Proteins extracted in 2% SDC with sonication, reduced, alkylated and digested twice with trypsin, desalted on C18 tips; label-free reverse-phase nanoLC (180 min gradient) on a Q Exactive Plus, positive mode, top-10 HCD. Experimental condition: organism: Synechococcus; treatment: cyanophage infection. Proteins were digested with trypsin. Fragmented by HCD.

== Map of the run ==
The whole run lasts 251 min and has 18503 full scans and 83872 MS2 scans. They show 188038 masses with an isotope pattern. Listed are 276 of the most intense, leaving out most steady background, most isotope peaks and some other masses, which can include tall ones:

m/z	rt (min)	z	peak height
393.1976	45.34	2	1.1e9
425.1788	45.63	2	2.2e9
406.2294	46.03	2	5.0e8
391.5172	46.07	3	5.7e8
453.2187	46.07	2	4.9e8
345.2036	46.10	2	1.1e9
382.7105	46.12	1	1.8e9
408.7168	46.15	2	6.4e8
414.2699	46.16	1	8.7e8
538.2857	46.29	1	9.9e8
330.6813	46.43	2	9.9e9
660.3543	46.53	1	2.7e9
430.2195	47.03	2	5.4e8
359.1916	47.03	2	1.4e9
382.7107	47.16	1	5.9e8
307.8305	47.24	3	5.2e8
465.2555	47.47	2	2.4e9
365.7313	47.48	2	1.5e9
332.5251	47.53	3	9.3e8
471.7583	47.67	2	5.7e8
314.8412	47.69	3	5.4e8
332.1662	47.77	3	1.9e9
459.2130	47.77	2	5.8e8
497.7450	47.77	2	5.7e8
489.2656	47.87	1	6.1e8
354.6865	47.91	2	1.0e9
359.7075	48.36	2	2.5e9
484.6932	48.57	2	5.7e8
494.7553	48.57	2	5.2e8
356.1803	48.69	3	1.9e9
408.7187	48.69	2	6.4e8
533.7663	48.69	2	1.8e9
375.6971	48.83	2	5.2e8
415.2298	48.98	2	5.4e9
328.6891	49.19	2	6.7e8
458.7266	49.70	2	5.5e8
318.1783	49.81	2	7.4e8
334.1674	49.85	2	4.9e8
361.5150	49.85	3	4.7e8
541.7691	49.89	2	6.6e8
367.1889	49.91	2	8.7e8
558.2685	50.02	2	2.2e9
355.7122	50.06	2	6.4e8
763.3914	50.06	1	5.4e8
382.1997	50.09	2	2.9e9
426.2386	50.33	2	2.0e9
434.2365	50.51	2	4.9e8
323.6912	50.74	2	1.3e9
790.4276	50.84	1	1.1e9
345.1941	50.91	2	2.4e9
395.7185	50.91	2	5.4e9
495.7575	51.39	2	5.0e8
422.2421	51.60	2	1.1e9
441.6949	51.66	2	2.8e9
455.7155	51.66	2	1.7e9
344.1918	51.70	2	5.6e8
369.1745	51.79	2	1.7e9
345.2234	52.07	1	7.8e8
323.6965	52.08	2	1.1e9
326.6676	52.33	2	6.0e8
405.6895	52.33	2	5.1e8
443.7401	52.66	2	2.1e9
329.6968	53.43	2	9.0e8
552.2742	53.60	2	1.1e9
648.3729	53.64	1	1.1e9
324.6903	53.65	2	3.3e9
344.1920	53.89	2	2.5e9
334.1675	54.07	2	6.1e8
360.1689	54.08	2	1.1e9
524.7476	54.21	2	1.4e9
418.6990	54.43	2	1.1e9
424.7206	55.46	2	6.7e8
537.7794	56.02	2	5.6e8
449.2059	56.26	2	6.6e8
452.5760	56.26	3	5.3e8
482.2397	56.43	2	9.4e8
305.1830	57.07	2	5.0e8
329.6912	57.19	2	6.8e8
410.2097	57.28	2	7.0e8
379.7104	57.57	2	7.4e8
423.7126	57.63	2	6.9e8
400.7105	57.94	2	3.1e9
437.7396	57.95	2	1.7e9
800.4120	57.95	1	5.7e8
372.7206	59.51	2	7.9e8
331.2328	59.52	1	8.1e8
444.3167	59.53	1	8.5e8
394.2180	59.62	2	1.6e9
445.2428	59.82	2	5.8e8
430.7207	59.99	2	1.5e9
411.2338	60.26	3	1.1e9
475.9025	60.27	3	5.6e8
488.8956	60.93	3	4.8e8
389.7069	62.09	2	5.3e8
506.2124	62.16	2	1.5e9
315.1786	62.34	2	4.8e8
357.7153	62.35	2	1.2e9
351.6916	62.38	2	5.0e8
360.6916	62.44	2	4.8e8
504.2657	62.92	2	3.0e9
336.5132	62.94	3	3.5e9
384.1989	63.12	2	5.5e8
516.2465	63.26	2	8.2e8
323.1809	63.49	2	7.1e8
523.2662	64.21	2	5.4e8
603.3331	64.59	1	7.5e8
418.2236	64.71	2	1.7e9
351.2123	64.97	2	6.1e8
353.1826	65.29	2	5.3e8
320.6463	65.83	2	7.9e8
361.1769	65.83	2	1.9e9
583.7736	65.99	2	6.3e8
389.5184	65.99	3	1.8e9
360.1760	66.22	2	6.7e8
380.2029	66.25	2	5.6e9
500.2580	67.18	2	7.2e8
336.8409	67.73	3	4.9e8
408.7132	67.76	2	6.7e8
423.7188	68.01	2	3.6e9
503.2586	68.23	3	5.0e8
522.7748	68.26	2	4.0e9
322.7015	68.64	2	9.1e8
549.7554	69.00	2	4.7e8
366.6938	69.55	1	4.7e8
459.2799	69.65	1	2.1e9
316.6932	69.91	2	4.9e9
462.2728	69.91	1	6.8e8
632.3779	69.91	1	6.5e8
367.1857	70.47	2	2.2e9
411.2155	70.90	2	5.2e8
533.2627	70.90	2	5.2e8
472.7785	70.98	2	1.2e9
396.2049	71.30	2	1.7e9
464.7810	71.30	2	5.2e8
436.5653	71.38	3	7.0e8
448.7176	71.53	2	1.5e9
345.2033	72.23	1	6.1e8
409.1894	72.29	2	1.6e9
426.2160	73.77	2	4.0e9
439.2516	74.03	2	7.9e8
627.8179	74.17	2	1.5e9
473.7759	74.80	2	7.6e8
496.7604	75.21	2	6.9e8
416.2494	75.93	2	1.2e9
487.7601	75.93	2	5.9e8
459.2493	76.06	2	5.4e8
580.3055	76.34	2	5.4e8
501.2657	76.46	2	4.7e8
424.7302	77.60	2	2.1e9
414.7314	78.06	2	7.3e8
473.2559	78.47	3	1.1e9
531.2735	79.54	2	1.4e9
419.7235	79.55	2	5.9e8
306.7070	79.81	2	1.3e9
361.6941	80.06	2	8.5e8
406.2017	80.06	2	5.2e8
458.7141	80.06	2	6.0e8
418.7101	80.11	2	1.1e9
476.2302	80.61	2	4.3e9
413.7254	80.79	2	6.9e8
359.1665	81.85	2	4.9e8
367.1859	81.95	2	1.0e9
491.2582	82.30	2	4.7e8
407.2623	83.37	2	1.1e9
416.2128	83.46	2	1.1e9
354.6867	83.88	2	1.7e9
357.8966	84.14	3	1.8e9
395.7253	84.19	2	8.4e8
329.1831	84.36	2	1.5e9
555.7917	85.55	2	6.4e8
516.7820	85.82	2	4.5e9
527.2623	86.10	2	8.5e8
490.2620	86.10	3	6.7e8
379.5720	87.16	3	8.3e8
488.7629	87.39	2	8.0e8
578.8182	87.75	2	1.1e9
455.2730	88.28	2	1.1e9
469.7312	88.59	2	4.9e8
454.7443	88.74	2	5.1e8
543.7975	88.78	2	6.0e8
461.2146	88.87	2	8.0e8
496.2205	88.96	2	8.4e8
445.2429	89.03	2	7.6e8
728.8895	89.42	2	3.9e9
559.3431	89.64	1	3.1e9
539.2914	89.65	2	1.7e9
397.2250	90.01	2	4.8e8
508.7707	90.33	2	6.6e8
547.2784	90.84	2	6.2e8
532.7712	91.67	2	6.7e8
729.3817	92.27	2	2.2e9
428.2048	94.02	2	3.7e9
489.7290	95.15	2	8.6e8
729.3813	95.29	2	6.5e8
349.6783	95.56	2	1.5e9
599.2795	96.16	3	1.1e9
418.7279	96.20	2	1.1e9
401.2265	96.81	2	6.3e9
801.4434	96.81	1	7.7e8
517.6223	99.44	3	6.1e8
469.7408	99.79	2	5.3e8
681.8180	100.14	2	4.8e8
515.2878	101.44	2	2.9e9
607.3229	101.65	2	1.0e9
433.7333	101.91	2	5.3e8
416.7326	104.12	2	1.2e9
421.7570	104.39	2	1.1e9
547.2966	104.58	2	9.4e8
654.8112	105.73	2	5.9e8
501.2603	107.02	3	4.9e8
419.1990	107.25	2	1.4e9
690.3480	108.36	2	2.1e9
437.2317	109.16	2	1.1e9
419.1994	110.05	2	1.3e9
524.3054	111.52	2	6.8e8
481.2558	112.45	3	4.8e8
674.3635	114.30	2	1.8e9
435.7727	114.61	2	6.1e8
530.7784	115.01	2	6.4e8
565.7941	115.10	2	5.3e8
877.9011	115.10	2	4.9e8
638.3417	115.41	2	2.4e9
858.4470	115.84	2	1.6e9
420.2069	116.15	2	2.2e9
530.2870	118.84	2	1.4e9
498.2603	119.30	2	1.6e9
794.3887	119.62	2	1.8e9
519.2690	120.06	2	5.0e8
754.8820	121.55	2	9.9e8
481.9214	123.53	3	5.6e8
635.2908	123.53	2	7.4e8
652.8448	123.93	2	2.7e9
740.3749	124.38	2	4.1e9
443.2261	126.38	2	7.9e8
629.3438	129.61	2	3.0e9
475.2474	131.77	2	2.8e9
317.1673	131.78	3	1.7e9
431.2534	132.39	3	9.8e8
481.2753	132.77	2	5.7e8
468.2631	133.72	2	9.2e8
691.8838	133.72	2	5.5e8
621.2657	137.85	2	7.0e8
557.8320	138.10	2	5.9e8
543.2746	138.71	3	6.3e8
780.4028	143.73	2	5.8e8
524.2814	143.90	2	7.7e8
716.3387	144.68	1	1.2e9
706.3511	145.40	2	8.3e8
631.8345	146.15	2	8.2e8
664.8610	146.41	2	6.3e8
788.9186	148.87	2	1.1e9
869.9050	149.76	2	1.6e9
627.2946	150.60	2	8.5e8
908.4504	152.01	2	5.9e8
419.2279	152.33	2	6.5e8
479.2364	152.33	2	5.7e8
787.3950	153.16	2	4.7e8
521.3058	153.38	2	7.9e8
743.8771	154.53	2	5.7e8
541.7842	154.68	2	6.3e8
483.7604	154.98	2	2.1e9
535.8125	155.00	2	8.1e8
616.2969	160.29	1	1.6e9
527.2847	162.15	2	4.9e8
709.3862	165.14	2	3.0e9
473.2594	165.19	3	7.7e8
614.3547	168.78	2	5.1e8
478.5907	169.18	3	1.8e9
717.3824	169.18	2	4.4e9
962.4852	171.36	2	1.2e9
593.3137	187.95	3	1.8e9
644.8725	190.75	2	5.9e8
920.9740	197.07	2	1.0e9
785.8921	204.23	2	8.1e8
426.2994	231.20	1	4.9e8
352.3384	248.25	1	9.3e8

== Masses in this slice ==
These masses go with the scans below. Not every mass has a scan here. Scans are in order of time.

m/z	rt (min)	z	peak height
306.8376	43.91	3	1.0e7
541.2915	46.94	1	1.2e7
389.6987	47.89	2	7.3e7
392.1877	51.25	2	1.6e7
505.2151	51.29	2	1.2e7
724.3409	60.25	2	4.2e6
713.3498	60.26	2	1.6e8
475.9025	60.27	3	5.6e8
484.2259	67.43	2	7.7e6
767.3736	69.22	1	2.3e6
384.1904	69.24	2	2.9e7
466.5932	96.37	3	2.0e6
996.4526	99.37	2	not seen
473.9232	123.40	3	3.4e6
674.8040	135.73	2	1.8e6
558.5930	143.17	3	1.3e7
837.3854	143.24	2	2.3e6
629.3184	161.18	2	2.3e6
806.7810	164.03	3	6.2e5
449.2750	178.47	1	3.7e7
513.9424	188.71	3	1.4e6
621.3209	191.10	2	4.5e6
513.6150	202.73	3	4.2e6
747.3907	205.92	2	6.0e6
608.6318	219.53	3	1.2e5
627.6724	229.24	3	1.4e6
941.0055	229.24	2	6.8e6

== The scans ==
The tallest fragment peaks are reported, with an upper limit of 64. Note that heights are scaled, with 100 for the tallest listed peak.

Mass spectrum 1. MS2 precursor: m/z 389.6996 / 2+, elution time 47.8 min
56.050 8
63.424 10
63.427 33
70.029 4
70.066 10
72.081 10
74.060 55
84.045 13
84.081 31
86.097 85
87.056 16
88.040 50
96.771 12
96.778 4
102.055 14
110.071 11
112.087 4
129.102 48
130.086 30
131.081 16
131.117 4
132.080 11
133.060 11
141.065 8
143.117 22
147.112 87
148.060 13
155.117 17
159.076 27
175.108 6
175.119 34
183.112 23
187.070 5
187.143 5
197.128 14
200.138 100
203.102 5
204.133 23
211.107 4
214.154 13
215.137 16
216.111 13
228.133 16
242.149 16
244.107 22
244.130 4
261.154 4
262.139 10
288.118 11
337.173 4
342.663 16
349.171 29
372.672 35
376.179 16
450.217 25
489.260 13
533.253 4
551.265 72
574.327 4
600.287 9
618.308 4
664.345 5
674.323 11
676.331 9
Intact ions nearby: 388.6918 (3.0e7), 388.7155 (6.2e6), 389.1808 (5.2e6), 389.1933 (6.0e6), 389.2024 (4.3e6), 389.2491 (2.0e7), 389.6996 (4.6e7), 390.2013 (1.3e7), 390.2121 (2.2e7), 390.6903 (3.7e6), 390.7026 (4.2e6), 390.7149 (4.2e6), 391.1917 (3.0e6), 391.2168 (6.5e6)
Top candidate: NLTTSDK 99%
Fragment assignments: immonium T = 74.060, immonium K-NH3 = 84.081, immonium L/I = 86.097, a1 = 87.056, immonium D = 88.040, y1-H2O = 129.102, y1-NH3 = 130.086, y1 = 147.112, a2 = 200.138, b2-NH3 = 211.107, b2 = 228.133, y2-H2O = 244.130, y2 = 262.139, y3 = 349.171, y4 = 450.217, y5-H2O = 533.253, y5 = 551.265, y6 = 664.345

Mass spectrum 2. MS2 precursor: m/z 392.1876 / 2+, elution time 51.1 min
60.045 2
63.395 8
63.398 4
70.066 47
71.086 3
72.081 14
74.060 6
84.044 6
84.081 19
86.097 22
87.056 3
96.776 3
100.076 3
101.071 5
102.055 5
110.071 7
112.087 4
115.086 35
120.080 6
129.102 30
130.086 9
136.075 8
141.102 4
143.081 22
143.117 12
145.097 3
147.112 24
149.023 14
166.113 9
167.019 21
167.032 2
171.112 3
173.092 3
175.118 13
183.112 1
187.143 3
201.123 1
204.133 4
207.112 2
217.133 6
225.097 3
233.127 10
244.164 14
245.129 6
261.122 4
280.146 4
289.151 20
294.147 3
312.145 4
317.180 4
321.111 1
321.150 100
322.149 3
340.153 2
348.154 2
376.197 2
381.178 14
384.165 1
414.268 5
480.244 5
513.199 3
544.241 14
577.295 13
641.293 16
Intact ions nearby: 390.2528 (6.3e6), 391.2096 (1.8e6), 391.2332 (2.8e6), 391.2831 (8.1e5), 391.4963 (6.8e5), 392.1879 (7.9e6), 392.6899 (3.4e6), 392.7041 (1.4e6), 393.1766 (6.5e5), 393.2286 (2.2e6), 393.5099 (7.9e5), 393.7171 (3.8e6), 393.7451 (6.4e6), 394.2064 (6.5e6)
Top candidate: AAPYSM[+15.9949]K 99%
Fragment assignments: immonium S = 60.045, immonium P = 70.066, immonium K-NH3 = 84.081, a2 = 115.086, y1-H2O = 129.102, y1-NH3 = 130.086, immonium Y = 136.075, b2 = 143.081, y1 = 147.112, internal PY-CO = 233.127, internal PY = 261.122, y5-CH4SO++ = 289.151, y2 = 294.147, y5-H2O++ = 312.145, y3-CH4SO = 317.180, y5++ = 321.150, y6-NH3++ = 348.154, y3 = 381.178, y4-CH4SO = 480.244, y4 = 544.241, y5-CH4SO = 577.295, y5 = 641.293

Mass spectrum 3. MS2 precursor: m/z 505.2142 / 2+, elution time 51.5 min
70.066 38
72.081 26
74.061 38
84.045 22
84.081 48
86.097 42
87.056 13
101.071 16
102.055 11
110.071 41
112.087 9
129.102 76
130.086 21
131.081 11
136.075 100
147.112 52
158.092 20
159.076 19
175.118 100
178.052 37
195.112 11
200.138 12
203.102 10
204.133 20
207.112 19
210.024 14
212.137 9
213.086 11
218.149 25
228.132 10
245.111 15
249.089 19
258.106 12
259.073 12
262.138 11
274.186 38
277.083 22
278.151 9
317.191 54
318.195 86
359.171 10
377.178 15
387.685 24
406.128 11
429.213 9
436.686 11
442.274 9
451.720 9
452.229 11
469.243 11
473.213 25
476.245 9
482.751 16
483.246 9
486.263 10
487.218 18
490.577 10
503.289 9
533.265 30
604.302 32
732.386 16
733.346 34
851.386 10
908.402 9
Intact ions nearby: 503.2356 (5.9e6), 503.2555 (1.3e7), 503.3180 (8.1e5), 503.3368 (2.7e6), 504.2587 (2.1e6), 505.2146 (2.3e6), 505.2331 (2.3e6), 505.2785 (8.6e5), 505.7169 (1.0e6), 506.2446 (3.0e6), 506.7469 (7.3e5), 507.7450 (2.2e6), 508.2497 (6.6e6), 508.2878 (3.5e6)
Top candidate: M[+15.9949]EEAGVSDR 99%
Fragment assignments: immonium V = 72.081, immonium E-H2O = 84.045, immonium E = 102.055, immonium R-NH3 = 112.087, y1-NH3 = 158.092, y1 = 175.118, b2-CH4SO = 213.086, internal AGV = 228.132, a2 = 249.089, internal EAG = 258.106, b2-H2O = 259.073, b2 = 277.083, y3-H2O = 359.171, y3 = 377.178, b3 = 406.128, p-CH4SO++ = 473.213, y4 = 476.245, y5 = 533.265, y6 = 604.302, y7 = 733.346

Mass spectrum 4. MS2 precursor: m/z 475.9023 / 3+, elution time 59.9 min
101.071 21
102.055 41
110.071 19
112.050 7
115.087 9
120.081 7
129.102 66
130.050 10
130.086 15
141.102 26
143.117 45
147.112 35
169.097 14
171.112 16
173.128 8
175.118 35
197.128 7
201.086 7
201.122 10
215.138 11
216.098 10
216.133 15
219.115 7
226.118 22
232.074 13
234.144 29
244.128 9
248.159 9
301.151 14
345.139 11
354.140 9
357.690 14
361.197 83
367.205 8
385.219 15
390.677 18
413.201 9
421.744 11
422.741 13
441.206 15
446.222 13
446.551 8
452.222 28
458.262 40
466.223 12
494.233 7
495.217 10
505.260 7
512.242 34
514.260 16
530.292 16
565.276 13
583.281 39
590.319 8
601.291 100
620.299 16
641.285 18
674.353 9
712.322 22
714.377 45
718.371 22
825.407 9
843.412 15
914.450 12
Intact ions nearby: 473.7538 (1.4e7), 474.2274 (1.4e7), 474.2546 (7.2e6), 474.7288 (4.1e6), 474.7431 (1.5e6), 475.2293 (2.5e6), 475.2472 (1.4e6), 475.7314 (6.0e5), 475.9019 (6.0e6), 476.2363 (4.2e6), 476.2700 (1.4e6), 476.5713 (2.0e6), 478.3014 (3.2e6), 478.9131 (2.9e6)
Top candidate: APQSQAEISEHTK 99%
Fragment assignments: immonium Q = 101.071, immonium E = 102.055, immonium H = 110.071, y1-H2O = 129.102, y1-NH3 = 130.086, a2 = 141.102, y1 = 147.112, b2 = 169.097, internal IS-CO = 173.128, internal AE = 201.086, internal IS = 201.122, internal QS = 216.098, internal PQ = 226.118, y2 = 248.159, y5++ = 301.151, internal SEH = 354.140, y6++ = 357.690, y3-H2O = 367.205, y3 = 385.219, internal PQSQ = 441.206, y12+++ = 452.222, b5-H2O = 494.233, b5-NH3 = 495.217, b5 = 512.242, y4 = 514.260, y10++ = 565.276, b6 = 583.281, y5 = 601.291, y11-H2O++ = 620.299, internal PQSQAE = 641.285, b7 = 712.322, y6 = 714.377, b8 = 825.407, y7 = 843.412, y8 = 914.450

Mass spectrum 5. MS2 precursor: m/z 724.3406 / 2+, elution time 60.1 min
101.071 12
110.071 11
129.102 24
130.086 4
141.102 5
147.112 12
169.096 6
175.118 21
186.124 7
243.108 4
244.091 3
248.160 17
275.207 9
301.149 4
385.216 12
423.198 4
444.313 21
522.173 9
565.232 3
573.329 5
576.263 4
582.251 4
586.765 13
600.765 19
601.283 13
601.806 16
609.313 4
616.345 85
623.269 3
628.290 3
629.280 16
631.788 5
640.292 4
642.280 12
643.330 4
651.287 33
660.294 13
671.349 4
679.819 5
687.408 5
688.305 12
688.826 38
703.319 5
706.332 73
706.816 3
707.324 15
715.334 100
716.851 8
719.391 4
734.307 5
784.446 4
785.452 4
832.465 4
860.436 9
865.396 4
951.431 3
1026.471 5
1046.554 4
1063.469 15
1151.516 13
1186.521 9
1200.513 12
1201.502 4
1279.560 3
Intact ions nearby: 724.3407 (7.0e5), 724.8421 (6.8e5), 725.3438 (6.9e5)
Compared with scan 4, this peptide measures about 21.98 Da heavier. Shared peaks include scan 4's b2, y1, y2, y3 and y5. Shifted by that mass, divided by the ion's charge: that scan's b7 to 734.307, y7 to 865.396, y10++ to 576.263.
Top candidate: APQSQAEISEHTK plus a sodium ion in place of a proton (+21.982 Da), site not determined 90%
Fragment assignments: immonium Q = 101.071, immonium H = 110.071, y1-H2O = 129.102, y1-NH3 = 130.086, a2 = 141.102, y1 = 147.112, b2 = 169.096, y2 = 248.160, y3 = 385.216, y10++ = 576.263, b11++ = 600.765, y5 = 601.283, y11-NH3++ = 631.788, y11++ = 640.292, b12-H2O++ = 642.280, b12++ = 651.287, y12-H2O++ = 679.819, y12++ = 688.826, p-H2O++ = 715.334, b7 = 734.307, y7 = 865.396, b10 = 1063.469, y10 = 1151.516, b11 = 1200.513, y11 = 1279.560

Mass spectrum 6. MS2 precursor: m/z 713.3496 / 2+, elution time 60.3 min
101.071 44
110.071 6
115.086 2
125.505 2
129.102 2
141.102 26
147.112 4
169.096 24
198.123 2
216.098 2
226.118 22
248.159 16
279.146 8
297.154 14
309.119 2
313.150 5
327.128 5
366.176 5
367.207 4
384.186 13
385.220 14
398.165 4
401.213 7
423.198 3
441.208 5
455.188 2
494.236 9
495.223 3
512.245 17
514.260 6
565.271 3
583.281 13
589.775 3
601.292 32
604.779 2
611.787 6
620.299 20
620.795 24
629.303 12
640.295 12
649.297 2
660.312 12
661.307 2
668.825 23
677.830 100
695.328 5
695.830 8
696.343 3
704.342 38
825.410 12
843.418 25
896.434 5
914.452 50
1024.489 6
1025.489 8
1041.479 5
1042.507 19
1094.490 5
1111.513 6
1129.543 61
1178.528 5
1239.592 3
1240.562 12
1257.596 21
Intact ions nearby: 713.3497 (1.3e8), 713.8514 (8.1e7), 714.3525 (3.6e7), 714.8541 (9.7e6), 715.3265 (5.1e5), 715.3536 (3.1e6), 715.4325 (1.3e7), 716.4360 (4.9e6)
The same neutral mass as scan 4, at another charge and at about the same time. The peaks in common include that scan's y1, y2, y3, y4, y5, y7, y8 and y10++.
Top candidate: APQSQAEISEHTK 99%
Fragment assignments: immonium Q = 101.071, immonium H = 110.071, y1-H2O = 129.102, a2 = 141.102, y1 = 147.112, b2 = 169.096, internal PQ-CO = 198.123, internal QS = 216.098, internal PQ = 226.118, y2 = 248.159, b3-H2O = 279.146, b3 = 297.154, internal PQS = 313.150, b4-H2O = 366.176, y3-H2O = 367.207, b4 = 384.186, y3 = 385.220, internal PQSQ = 441.208, internal SEHT = 455.188, b5-H2O = 494.236, b5 = 512.245, y4 = 514.260, y10++ = 565.271, b6 = 583.281, b11++ = 589.775, y5 = 601.292, y11-H2O++ = 620.299, y11-NH3++ = 620.795, y11++ = 629.303, b12++ = 640.295, y12-H2O++ = 668.825, y12++ = 677.830, p-H2O++ = 704.342, b8 = 825.410, y7 = 843.418, y8-H2O = 896.434, y8 = 914.452, y9-NH3 = 1025.489, b10 = 1041.479, y9 = 1042.507, y10 = 1129.543, b11 = 1178.528, y11-H2O = 1239.592, y11 = 1257.596

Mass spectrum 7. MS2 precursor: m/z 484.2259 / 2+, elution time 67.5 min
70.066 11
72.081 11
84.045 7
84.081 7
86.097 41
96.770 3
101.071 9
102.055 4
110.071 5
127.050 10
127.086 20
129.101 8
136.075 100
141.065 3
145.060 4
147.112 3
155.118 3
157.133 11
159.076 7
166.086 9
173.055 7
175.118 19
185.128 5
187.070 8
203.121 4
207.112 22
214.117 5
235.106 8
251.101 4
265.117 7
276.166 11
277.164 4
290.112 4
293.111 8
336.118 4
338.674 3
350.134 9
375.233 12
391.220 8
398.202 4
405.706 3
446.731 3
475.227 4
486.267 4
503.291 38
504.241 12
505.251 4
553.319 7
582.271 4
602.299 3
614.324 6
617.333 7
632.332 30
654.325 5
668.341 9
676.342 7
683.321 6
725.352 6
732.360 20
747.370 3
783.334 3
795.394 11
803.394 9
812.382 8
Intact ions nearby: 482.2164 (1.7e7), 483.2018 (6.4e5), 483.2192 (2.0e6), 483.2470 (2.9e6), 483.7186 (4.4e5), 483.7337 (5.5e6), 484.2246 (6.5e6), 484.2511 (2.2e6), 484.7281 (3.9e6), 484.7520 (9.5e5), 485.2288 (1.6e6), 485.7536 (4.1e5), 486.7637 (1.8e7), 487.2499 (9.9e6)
Top candidate: GDYEQVTR 99%
Fragment assignments: immonium V = 72.081, immonium E-H2O = 84.045, immonium Q = 101.071, immonium E = 102.055, immonium Y = 136.075, a2 = 145.060, b2 = 173.055, y1 = 175.118, internal YE-CO = 265.117, y2 = 276.166, internal YE = 293.111, b3 = 336.118, y3 = 375.233, y6++ = 398.202, y4-NH3 = 486.267, y4 = 503.291, y5-H2O = 614.324, y5 = 632.332, y6 = 795.394
Another precursor seems to contribute: YADLSQNR/2 at m/z 483.73, with b2 = 235.106, b3 = 350.134, y5 = 617.333, y6 = 732.360, y7 = 803.394

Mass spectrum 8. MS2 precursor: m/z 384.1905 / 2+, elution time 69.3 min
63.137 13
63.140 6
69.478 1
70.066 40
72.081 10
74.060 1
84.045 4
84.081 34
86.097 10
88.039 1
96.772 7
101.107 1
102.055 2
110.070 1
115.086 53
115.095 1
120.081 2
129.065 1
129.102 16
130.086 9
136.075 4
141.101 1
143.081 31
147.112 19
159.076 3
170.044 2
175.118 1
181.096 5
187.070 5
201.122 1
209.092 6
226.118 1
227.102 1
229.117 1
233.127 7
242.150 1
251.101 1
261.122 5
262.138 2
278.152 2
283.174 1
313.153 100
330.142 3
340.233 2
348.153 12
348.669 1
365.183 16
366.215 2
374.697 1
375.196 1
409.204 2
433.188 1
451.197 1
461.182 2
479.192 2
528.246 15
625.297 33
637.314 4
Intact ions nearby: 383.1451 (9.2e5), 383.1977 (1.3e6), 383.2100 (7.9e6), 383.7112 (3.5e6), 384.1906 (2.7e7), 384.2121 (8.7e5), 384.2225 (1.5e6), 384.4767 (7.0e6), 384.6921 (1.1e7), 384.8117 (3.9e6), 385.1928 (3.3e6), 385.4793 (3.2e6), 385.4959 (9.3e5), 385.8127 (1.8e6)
Relative to scan 2, the neutral mass is about 15.99 Da lighter. Recurring here: that scan's b2 and y1. Shifted by that mass, divided by the ion's charge: that scan's y2 to 278.152, y3 to 365.183, y4 to 528.246, y5 to 625.297, y5++ to 313.153.
Top candidate: AAPYSMK 99%
Fragment assignments: immonium P = 70.066, immonium K-NH3 = 84.081, immonium K = 101.107, a2 = 115.086, y1-H2O = 129.102, y1-NH3 = 130.086, immonium Y = 136.075, b2 = 143.081, y1 = 147.112, internal PY-CO = 233.127, internal YS = 251.101, internal PY = 261.122, y2 = 278.152, y5++ = 313.153, y3-NH3 = 348.153, y6++ = 348.669, y3 = 365.183, internal PYSM = 479.192, y4 = 528.246, y5 = 625.297

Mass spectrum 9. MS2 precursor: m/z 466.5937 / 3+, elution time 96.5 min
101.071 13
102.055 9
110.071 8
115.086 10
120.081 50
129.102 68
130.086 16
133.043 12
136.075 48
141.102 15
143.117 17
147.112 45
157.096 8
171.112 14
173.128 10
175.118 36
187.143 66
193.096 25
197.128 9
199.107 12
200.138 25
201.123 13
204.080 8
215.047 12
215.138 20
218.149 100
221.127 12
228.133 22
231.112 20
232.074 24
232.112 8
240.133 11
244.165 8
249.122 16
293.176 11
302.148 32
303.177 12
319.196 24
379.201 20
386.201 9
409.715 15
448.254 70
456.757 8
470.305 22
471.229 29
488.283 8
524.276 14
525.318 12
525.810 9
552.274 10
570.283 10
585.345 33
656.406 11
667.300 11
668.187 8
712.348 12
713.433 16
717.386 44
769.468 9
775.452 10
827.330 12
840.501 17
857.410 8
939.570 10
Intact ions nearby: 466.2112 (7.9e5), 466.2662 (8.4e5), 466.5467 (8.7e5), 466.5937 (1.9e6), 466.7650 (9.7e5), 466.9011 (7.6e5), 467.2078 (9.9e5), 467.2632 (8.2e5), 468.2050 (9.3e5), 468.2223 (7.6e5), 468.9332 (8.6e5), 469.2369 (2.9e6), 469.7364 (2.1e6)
Top candidate: AC[+57.0215]VQVAALPK[+57.0215]GAR 40%
Fragment assignments: immonium Q = 101.071, immonium C(cam) = 133.043, y1 = 175.118, a2 = 204.080, b2 = 232.074, y5++ = 293.176, y3 = 303.177, y5 = 585.345, y7 = 769.468, y8 = 840.501, y9 = 939.570

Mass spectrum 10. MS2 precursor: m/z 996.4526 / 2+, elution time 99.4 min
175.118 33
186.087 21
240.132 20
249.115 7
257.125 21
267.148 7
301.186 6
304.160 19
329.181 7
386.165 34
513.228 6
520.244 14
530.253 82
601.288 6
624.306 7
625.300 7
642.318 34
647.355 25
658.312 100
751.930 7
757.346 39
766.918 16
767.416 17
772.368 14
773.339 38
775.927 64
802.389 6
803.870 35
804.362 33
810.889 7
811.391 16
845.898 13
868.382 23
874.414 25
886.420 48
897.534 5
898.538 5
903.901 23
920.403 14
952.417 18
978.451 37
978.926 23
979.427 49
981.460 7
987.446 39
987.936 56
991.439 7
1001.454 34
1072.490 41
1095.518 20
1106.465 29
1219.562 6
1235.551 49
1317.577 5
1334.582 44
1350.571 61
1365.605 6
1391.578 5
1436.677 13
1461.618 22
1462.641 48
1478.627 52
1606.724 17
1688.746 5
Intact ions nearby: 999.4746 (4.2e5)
Top candidate: GQAEKQDYADIDGAPEER 99%
Fragment assignments: y1 = 175.118, b2 = 186.087, b3 = 257.125, y2 = 304.160, internal AEK = 329.181, b4 = 386.165, y4-NH3 = 513.228, y4 = 530.253, y5 = 601.288, b6-H2O = 624.306, b6-NH3 = 625.300, b6 = 642.318, y6 = 658.312, b7 = 757.346, y7 = 773.339, y14++ = 803.870, y15++ = 868.382, y8 = 886.420, y16++ = 903.901, b8 = 920.403, p-H2O++ = 987.446, p-NH3++ = 987.936, b9 = 991.439, y9 = 1001.454, y10 = 1072.490, b10 = 1106.465, b11 = 1219.562, y11 = 1235.551, b12-NH3 = 1317.577, b12 = 1334.582, y12 = 1350.571, y13-NH3 = 1461.618, b14 = 1462.641, y13 = 1478.627, y14 = 1606.724, b16 = 1688.746

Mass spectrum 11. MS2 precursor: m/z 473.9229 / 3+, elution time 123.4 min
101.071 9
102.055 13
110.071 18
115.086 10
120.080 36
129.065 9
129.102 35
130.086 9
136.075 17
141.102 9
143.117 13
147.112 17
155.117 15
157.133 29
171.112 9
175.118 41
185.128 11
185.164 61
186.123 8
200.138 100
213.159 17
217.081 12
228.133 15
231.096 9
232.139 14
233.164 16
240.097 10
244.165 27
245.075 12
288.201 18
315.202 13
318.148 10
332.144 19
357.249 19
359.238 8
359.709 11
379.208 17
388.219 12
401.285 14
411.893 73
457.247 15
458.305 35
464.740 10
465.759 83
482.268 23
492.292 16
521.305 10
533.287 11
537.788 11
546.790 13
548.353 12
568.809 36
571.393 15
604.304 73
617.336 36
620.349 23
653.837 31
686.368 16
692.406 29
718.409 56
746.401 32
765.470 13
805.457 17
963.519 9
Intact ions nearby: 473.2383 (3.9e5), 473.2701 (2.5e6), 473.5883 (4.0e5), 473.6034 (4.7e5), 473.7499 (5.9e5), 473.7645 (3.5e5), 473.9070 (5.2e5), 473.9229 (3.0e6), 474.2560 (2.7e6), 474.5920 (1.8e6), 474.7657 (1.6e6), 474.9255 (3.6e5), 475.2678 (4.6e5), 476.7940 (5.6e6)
Top candidate: IVDESAK[+57.0215]QLFGR 90%
Fragment assignments: immonium Q = 101.071, immonium E = 102.055, immonium F = 120.080, y1 = 175.118, a2 = 185.164, b2 = 213.159, y2 = 232.139, y3 = 379.208, b8++ = 464.740, y8++ = 482.268, y4 = 492.292, y9-H2O++ = 537.788, y9++ = 546.790, y10++ = 604.304, y5 = 620.349, y11++ = 653.837, y6 = 805.457

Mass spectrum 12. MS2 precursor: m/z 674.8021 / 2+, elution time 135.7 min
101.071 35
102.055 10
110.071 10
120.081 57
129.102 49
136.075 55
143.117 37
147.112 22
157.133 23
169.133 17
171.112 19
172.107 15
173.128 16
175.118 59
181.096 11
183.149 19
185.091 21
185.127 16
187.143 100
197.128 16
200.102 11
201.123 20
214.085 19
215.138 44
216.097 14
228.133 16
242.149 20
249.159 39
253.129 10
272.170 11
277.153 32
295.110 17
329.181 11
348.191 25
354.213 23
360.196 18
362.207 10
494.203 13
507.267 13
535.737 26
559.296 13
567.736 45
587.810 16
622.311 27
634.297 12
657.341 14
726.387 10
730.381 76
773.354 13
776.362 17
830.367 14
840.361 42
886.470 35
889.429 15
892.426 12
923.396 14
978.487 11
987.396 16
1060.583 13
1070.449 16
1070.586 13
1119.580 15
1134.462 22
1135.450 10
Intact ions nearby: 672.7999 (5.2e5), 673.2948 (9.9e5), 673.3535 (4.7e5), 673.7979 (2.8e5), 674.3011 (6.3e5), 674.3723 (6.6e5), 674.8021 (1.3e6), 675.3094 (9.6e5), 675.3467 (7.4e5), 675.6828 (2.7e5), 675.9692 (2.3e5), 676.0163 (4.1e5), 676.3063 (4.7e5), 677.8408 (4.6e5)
Top candidate: TIFM[+15.9949]GM[+15.9949]EFGQR 99%
Fragment assignments: immonium Q = 101.071, immonium E = 102.055, immonium F = 120.081, y1 = 175.118, a2 = 187.143, b2-H2O = 197.128, b2 = 215.138, y3 = 360.196, b3 = 362.207, y8++ = 494.203, y4 = 507.267, y9-CH4SO++ = 535.737, y9++ = 567.736, y7-CH4SO = 776.362, y7 = 840.361, y8-CH4SO = 923.396, y8 = 987.396, y9 = 1134.462

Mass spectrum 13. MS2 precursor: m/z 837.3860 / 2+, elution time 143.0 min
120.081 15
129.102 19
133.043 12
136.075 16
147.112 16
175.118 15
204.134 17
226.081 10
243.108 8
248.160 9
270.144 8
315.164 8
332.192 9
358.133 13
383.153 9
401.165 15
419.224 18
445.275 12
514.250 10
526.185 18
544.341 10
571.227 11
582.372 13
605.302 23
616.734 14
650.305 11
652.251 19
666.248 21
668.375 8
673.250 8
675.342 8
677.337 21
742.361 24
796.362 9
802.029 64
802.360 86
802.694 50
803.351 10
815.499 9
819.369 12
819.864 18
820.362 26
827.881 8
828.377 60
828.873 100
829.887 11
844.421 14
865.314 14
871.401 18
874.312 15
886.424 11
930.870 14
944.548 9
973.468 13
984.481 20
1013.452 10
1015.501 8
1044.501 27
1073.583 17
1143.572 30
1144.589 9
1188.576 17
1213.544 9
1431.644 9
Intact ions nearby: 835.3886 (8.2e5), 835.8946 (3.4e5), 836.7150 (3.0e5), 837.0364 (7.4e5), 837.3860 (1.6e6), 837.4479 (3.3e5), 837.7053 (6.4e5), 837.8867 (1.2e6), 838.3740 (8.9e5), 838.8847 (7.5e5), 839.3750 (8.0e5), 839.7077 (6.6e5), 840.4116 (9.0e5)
Top candidate: QNDQGFLEHWGNTK 99%
Fragment assignments: immonium F = 120.081, y1-H2O = 129.102, y1 = 147.112, b2-NH3 = 226.081, b2 = 243.108, y2 = 248.160, b3 = 358.133, y4 = 419.224, b5-NH3 = 526.185, y5 = 605.302, y11-NH3++ = 650.305, b6-NH3 = 673.250, y6 = 742.361, p-H2O++ = 828.377, p-NH3++ = 828.873, y7 = 871.401, y8 = 984.481, y10 = 1188.576

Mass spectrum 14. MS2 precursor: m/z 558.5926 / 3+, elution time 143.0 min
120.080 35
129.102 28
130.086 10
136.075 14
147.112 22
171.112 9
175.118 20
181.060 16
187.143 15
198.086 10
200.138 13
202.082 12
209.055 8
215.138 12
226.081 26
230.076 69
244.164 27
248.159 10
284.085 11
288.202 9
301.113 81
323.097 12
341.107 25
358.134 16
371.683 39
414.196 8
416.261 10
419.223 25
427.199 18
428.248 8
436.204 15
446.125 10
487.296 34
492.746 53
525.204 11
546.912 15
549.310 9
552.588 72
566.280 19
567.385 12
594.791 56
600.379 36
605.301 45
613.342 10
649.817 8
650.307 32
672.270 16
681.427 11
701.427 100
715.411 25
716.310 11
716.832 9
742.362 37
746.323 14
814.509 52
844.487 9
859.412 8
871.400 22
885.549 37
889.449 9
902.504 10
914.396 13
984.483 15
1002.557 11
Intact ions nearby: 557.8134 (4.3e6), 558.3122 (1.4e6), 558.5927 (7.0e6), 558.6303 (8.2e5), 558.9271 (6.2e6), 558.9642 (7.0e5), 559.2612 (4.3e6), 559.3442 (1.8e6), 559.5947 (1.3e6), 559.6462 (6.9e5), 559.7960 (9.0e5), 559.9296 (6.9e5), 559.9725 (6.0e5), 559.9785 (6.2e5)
Same neutral mass as scan 13, in a different charge state and at about the same time. Recurring here: scan 13's b3, y1, y2, y4, y5, y6, y7 and y8.
Top candidate: QNDQGFLEHWGNTK 99%
Fragment assignments: immonium F = 120.080, y1-H2O = 129.102, y1-NH3 = 130.086, y1 = 147.112, b2-NH3 = 226.081, y2 = 248.159, b3-NH3 = 341.107, b3 = 358.134, y6++ = 371.683, y4 = 419.223, y7-H2O++ = 427.199, y7++ = 436.204, y8++ = 492.746, b5-H2O = 525.204, p-H2O+++ = 552.588, y9++ = 566.280, y10++ = 594.791, y5 = 605.301, y11-H2O++ = 649.817, y11-NH3++ = 650.307, b6-H2O = 672.270, y6 = 742.362, y7 = 871.400, b8-H2O = 914.396, y8 = 984.483
Another precursor seems to contribute: NDALTLAQIR/2 at m/z 557.81, with y1 = 175.118, b2 = 230.076, y2 = 288.202, b3 = 301.113, b4 = 414.196, y3 = 416.261, y4 = 487.296, y5 = 600.379, y6 = 701.427, y7 = 814.509, y8 = 885.549

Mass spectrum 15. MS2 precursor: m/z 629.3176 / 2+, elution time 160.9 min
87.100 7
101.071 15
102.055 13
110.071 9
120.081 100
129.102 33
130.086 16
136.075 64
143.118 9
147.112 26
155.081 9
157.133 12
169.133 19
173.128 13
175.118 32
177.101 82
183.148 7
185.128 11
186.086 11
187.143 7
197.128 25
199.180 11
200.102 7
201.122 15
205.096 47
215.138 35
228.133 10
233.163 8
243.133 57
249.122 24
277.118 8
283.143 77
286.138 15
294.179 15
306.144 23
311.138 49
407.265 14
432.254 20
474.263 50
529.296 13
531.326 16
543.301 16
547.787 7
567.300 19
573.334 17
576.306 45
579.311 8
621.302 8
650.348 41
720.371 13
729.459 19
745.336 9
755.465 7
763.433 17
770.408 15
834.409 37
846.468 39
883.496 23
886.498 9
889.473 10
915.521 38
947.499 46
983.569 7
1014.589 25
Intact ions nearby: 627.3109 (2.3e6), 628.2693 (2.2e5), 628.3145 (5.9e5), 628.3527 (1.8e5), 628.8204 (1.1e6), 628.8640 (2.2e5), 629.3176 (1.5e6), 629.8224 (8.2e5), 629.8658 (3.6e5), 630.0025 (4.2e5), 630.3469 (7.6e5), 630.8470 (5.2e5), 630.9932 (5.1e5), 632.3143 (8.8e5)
Top candidate: YFLNM[+15.9949]VGLER 99%
Fragment assignments: immonium E = 102.055, immonium F = 120.081, immonium Y = 136.075, y1 = 175.118, a2 = 283.143, b2 = 311.138, y4 = 474.263, y9++ = 547.787, y5 = 573.334, b5-CH4SO = 621.302, y6 = 720.371, y7-CH4SO = 770.408, y7 = 834.409, y8-CH4SO = 883.496, y8 = 947.499

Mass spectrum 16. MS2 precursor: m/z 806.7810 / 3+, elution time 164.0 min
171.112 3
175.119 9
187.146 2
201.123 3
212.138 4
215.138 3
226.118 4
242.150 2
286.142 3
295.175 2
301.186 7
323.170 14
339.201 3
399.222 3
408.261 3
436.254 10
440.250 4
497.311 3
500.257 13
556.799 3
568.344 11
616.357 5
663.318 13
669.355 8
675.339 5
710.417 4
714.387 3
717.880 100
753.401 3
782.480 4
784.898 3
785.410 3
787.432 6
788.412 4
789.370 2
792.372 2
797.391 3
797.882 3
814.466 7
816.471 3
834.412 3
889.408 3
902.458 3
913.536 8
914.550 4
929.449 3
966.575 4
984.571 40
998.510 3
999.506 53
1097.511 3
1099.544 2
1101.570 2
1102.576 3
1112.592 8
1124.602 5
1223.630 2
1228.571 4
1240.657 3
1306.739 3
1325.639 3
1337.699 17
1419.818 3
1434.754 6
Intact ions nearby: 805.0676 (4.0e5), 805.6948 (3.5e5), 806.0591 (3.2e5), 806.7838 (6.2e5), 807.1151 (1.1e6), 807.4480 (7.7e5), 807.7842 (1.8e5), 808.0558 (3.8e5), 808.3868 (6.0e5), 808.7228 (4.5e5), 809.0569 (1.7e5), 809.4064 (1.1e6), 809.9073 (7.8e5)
Top candidate: TTTLKPTAVAPPQLPDQEELIR 90%
Fragment assignments: internal AV = 171.112, y1 = 175.119, internal TL-CO = 187.146, internal TL = 215.138, internal PQ = 226.118, internal QL = 242.150, b3-H2O = 286.142, internal PPQ = 323.170, internal PQL = 339.201, b4-H2O = 399.222, internal PPQL = 436.254, internal PTAVA = 440.250, y8++ = 500.257, y9++ = 556.799, y11++ = 669.355, b14++ = 710.417, y12++ = 717.880, y13++ = 753.401, y6 = 787.432, b8 = 814.466, y7 = 902.458, b9 = 913.536, b10 = 984.571, y8 = 999.506, y9 = 1112.592, y10-NH3 = 1223.630, y10 = 1240.657, b13 = 1306.739, y11 = 1337.699, b14 = 1419.818, y12 = 1434.754

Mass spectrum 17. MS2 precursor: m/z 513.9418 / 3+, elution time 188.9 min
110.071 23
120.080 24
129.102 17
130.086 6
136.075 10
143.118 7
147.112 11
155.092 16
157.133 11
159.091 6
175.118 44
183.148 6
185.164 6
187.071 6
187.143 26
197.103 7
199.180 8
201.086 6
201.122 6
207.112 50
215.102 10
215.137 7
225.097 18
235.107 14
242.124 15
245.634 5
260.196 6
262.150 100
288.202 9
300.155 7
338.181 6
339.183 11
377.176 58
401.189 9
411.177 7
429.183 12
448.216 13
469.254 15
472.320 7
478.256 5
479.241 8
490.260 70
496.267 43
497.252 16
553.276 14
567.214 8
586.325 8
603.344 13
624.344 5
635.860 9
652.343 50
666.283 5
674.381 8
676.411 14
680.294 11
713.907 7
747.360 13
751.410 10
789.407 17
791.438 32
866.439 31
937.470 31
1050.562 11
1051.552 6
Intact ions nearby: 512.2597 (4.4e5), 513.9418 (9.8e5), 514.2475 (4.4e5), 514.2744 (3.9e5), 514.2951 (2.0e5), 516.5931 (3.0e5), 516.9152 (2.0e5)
Top candidate: KGFYGVVDALIN[+0.9840]SR 99%
Fragment assignments: immonium F = 120.080, immonium Y = 136.075, y1 = 175.118, internal DA = 187.071, internal VD = 215.102, y4++ = 245.634, y2 = 262.150, internal DAL = 300.155, y3 = 377.176, y4 = 490.260, b5 = 553.276, y5 = 603.344, a6 = 624.344, b6 = 652.343, y6 = 674.381, b7 = 751.410, y7 = 789.407, b8 = 866.439, b9 = 937.470, b10 = 1050.562

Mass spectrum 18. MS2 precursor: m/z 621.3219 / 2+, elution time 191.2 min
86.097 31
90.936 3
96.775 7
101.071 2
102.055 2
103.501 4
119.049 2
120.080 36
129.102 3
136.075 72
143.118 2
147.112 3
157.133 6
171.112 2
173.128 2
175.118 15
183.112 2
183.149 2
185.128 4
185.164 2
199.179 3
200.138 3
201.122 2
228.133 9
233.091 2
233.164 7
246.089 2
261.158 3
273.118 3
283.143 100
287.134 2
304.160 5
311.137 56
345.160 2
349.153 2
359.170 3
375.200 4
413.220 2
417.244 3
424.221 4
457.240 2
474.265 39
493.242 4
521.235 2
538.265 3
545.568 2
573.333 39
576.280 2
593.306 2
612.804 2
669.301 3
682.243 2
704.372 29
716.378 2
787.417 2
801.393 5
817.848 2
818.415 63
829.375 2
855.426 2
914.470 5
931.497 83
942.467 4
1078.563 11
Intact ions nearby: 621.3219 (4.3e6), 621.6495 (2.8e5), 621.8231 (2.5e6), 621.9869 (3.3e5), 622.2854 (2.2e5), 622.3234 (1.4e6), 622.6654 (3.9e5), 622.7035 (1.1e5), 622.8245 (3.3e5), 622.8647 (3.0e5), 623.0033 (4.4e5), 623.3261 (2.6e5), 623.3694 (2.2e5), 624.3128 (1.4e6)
Compared with scan 15, this peptide measures about 15.99 Da lighter. Recurring here: scan 15's b2, y1, y4 and y5. Moved by the same mass: that scan's y6 to 704.372, y7 to 818.415, y8 to 931.497.
Top candidate: YFLNMVGLER 99%
Fragment assignments: immonium L/I = 86.097, immonium E = 102.055, immonium F = 120.080, immonium Y = 136.075, internal GL-CO = 143.118, internal GL = 171.112, y1 = 175.118, internal LN-CO = 200.138, internal LN = 228.133, internal FL-CO = 233.164, internal NM = 246.089, internal FL = 261.158, a2 = 283.143, y2-NH3 = 287.134, y2 = 304.160, b2 = 311.137, internal NMV = 345.160, internal FLN = 375.200, y3 = 417.244, b3 = 424.221, y4-NH3 = 457.240, y4 = 474.265, b4-NH3 = 521.235, b4 = 538.265, y5 = 573.333, p-NH3++ = 612.804, b5 = 669.301, y6 = 704.372, y7-NH3 = 801.393, y7 = 818.415, y8-NH3 = 914.470, y8 = 931.497, y9 = 1078.563

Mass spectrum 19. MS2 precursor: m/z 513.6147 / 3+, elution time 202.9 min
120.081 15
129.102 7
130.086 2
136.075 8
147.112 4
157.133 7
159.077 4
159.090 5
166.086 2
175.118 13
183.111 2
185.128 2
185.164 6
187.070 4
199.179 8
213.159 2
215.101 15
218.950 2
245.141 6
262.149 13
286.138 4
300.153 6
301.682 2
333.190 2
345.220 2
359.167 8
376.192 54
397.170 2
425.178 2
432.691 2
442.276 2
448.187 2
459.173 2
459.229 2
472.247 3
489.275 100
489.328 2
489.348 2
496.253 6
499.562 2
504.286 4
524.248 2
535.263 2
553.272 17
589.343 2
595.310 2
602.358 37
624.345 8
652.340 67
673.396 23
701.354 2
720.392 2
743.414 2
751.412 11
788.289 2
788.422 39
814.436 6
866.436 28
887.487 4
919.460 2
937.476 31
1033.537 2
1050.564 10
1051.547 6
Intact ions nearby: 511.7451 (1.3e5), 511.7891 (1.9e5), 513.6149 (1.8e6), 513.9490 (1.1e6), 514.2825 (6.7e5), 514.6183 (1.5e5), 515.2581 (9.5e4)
Compared with scan 17, this peptide measures about 0.98 Da lighter. The peaks in common include that scan's b5, b6, b7, b8, b9, b10, y1 and y2. Shifted by that mass, divided by the ion's charge: that scan's y3 to 376.192, y4 to 489.275, y4++ to 245.141, y5 to 602.358, y6 to 673.396.
Top candidate: KGFYGVVDALINSR 99%
Fragment assignments: immonium F = 120.081, immonium Y = 136.075, internal AL-CO = 157.133, internal DA-CO = 159.077, y1 = 175.118, internal AL = 185.128, internal DA = 187.070, internal VD = 215.101, y4++ = 245.141, y2 = 262.149, internal VDA = 286.138, internal DAL = 300.153, y5++ = 301.682, b3 = 333.190, y3-NH3 = 359.167, y3 = 376.192, internal GFYG = 425.178, y4-NH3 = 472.247, y4 = 489.275, b4 = 496.253, b5-H2O = 535.263, b5 = 553.272, y11-NH3++ = 595.310, y5 = 602.358, a6 = 624.345, b6 = 652.340, y6 = 673.396, b7 = 751.412, y7 = 788.422, b8 = 866.436, y8 = 887.487, b9-H2O = 919.460, b9 = 937.476, b10-NH3 = 1033.537, b10 = 1050.564

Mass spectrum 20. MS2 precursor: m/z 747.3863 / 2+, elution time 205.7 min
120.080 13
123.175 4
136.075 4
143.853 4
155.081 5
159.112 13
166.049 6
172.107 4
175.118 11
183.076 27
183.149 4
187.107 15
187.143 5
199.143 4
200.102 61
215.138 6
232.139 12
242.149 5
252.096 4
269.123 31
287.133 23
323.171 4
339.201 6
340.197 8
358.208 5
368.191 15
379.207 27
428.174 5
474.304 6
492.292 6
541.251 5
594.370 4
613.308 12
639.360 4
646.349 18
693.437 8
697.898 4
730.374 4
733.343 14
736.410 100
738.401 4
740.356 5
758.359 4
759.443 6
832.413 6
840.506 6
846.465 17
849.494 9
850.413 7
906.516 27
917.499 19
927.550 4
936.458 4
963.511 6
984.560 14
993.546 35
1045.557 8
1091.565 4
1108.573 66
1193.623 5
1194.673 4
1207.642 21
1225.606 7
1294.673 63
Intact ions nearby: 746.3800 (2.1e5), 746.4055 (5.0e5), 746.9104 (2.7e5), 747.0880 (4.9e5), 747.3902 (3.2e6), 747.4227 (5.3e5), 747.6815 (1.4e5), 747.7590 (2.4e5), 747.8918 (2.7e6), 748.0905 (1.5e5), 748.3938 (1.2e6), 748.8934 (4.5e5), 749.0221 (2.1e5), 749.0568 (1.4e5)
Top candidate: unidentified

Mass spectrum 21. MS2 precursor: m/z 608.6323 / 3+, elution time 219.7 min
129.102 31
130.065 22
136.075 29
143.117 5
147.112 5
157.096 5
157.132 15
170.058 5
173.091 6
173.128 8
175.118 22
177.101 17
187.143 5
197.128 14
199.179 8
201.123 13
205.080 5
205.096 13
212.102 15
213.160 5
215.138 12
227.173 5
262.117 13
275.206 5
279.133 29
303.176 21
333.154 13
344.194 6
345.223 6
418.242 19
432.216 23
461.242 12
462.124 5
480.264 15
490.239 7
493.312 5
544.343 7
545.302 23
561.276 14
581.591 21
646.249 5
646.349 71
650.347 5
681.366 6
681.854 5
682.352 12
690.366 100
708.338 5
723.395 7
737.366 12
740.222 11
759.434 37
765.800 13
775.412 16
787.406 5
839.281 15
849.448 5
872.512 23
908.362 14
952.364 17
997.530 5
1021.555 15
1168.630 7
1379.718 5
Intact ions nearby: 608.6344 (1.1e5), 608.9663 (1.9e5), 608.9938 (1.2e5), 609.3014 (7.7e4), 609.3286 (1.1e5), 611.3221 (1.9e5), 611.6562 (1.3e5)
Top candidate: YDC[+57.0215]DADVLLLTIEQR 99%
Fragment assignments: immonium Y = 136.075, y1 = 175.118, y2 = 303.176, y3 = 432.216, internal DC[+57.0215]DA = 462.124, y8++ = 493.312, y4 = 545.302, y5 = 646.349, b6 = 740.222, y6 = 759.434, b7 = 839.281, y7 = 872.512, b8 = 952.364
Another precursor seems to contribute: AGFGLPNFGQLTEAFKK/3 at m/z 608.99, with y1 = 147.112, y2 = 275.206, b4 = 333.154, y6 = 723.395, y10 = 1168.630, y12 = 1379.718

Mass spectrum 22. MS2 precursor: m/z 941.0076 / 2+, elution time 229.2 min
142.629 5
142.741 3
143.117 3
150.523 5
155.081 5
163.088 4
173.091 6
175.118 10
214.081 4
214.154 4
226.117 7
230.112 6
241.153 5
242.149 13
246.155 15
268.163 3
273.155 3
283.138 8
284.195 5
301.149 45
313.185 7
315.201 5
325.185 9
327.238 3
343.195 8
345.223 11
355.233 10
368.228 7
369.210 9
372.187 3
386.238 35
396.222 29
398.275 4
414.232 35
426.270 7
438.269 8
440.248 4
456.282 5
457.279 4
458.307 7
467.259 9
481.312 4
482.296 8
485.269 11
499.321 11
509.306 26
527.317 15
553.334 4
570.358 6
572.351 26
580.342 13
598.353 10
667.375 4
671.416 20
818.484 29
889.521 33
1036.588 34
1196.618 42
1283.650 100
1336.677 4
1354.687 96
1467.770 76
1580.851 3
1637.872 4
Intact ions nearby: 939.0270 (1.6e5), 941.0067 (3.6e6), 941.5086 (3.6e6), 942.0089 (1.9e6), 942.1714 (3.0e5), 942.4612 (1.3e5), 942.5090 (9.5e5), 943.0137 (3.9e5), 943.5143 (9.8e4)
Top candidate: ATAGILASC[+57.0215]FAFVNLVAR 99%
Fragment assignments: b2-H2O = 155.081, b2 = 173.091, y1 = 175.118, b3-H2O = 226.117, internal TAG = 230.112, internal AGI = 242.149, y2 = 246.155, a4 = 273.155, b4-H2O = 283.138, internal GIL = 284.195, b4 = 301.149, internal TAGI = 343.195, y3 = 345.223, internal AGIL = 355.233, a5 = 386.238, b5-H2O = 396.222, b5 = 414.232, internal VNLV = 426.270, y4 = 458.307, a6 = 499.321, b6-H2O = 509.306, b6 = 527.317, a7 = 570.358, y5 = 572.351, b7-H2O = 580.342, b7 = 598.353, b8-H2O = 667.375, y6 = 671.416, y7 = 818.484, y8 = 889.521, y9 = 1036.588, y10 = 1196.618, y11 = 1283.650, y12-H2O = 1336.677, y12 = 1354.687, y13 = 1467.770, y14 = 1580.851, y15 = 1637.872

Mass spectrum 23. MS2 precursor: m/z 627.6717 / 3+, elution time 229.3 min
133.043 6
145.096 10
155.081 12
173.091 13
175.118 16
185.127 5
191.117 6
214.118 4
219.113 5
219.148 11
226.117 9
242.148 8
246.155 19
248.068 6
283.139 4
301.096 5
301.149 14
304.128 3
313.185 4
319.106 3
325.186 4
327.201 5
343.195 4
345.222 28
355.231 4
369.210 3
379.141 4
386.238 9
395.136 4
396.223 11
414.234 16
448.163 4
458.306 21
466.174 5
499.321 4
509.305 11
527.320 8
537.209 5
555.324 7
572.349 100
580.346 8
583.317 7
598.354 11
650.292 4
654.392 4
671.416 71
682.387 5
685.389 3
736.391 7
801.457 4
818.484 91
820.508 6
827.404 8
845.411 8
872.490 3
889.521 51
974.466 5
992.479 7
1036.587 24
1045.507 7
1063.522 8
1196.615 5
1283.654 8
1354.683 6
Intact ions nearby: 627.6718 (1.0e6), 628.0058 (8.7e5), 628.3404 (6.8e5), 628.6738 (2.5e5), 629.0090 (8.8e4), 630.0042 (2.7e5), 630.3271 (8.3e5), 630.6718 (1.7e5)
Same neutral mass as scan 22, at another charge and at about the same time. Recurring here: that scan's y5, y6, y7, y8, y9, y10, y11 and y12.
Top candidate: ATAGILASC[+57.0215]FAFVNLVAR 99%
Fragment assignments: immonium C(cam) = 133.043, a2 = 145.096, b2-H2O = 155.081, b2 = 173.091, y1 = 175.118, internal LA = 185.127, internal FA-CO = 191.117, internal VN = 214.118, internal FA = 219.113, b3-H2O = 226.117, internal AGI = 242.148, y2 = 246.155, internal SC[+57.0215] = 248.068, b4-H2O = 283.139, internal ASC[+57.0215]-H2O = 301.096, b4 = 301.149, internal ASC[+57.0215] = 319.106, internal VNL = 327.201, internal TAGI = 343.195, y3 = 345.222, internal AGIL = 355.231, internal C[+57.0215]FA = 379.141, a5 = 386.238, internal SC[+57.0215]F = 395.136, b5-H2O = 396.223, b5 = 414.234, y4 = 458.306, internal ASC[+57.0215]F = 466.174, a6 = 499.321, b6-H2O = 509.305, b6 = 527.320, y5-NH3 = 555.324, y5 = 572.349, b7-H2O = 580.346, b7 = 598.354, y6-NH3 = 654.392, y6 = 671.416, b8 = 685.389, y7-NH3 = 801.457, y7 = 818.484, b9-H2O = 827.404, b9 = 845.411, y8-NH3 = 872.490, y8 = 889.521, b10-H2O = 974.466, b10 = 992.479, y9 = 1036.587, b11-H2O = 1045.507, b11 = 1063.522, y10 = 1196.615, y11 = 1283.654, y12 = 1354.683

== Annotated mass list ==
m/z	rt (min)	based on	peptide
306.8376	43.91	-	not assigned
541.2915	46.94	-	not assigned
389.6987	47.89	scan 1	NLTTSDK
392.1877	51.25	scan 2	AAPYSM[+15.9949]K
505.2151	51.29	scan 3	M[+15.9949]EEAGVSDR
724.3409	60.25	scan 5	APQSQAEISEHTK, carrying a sodium ion in place of a proton (+21.982 Da) at an undetermined site
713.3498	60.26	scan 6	APQSQAEISEHTK
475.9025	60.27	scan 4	APQSQAEISEHTK
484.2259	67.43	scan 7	GDYEQVTR
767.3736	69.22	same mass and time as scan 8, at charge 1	AAPYSMK
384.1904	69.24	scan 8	AAPYSMK
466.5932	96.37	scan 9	AC[+57.0215]VQVAALPK[+57.0215]GAR (only a guess)
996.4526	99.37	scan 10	GQAEKQDYADIDGAPEER
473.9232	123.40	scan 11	IVDESAK[+57.0215]QLFGR
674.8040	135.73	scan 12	TIFM[+15.9949]GM[+15.9949]EFGQR
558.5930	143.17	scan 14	QNDQGFLEHWGNTK
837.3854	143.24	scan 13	QNDQGFLEHWGNTK
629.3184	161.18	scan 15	YFLNM[+15.9949]VGLER
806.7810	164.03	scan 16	TTTLKPTAVAPPQLPDQEELIR
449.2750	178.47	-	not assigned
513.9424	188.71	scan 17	KGFYGVVDALIN[+0.9840]SR
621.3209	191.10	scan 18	YFLNMVGLER
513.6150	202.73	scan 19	KGFYGVVDALINSR
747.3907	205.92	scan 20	not assigned
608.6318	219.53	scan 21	YDC[+57.0215]DADVLLLTIEQR
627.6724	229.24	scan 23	ATAGILASC[+57.0215]FAFVNLVAR
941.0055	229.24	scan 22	ATAGILASC[+57.0215]FAFVNLVAR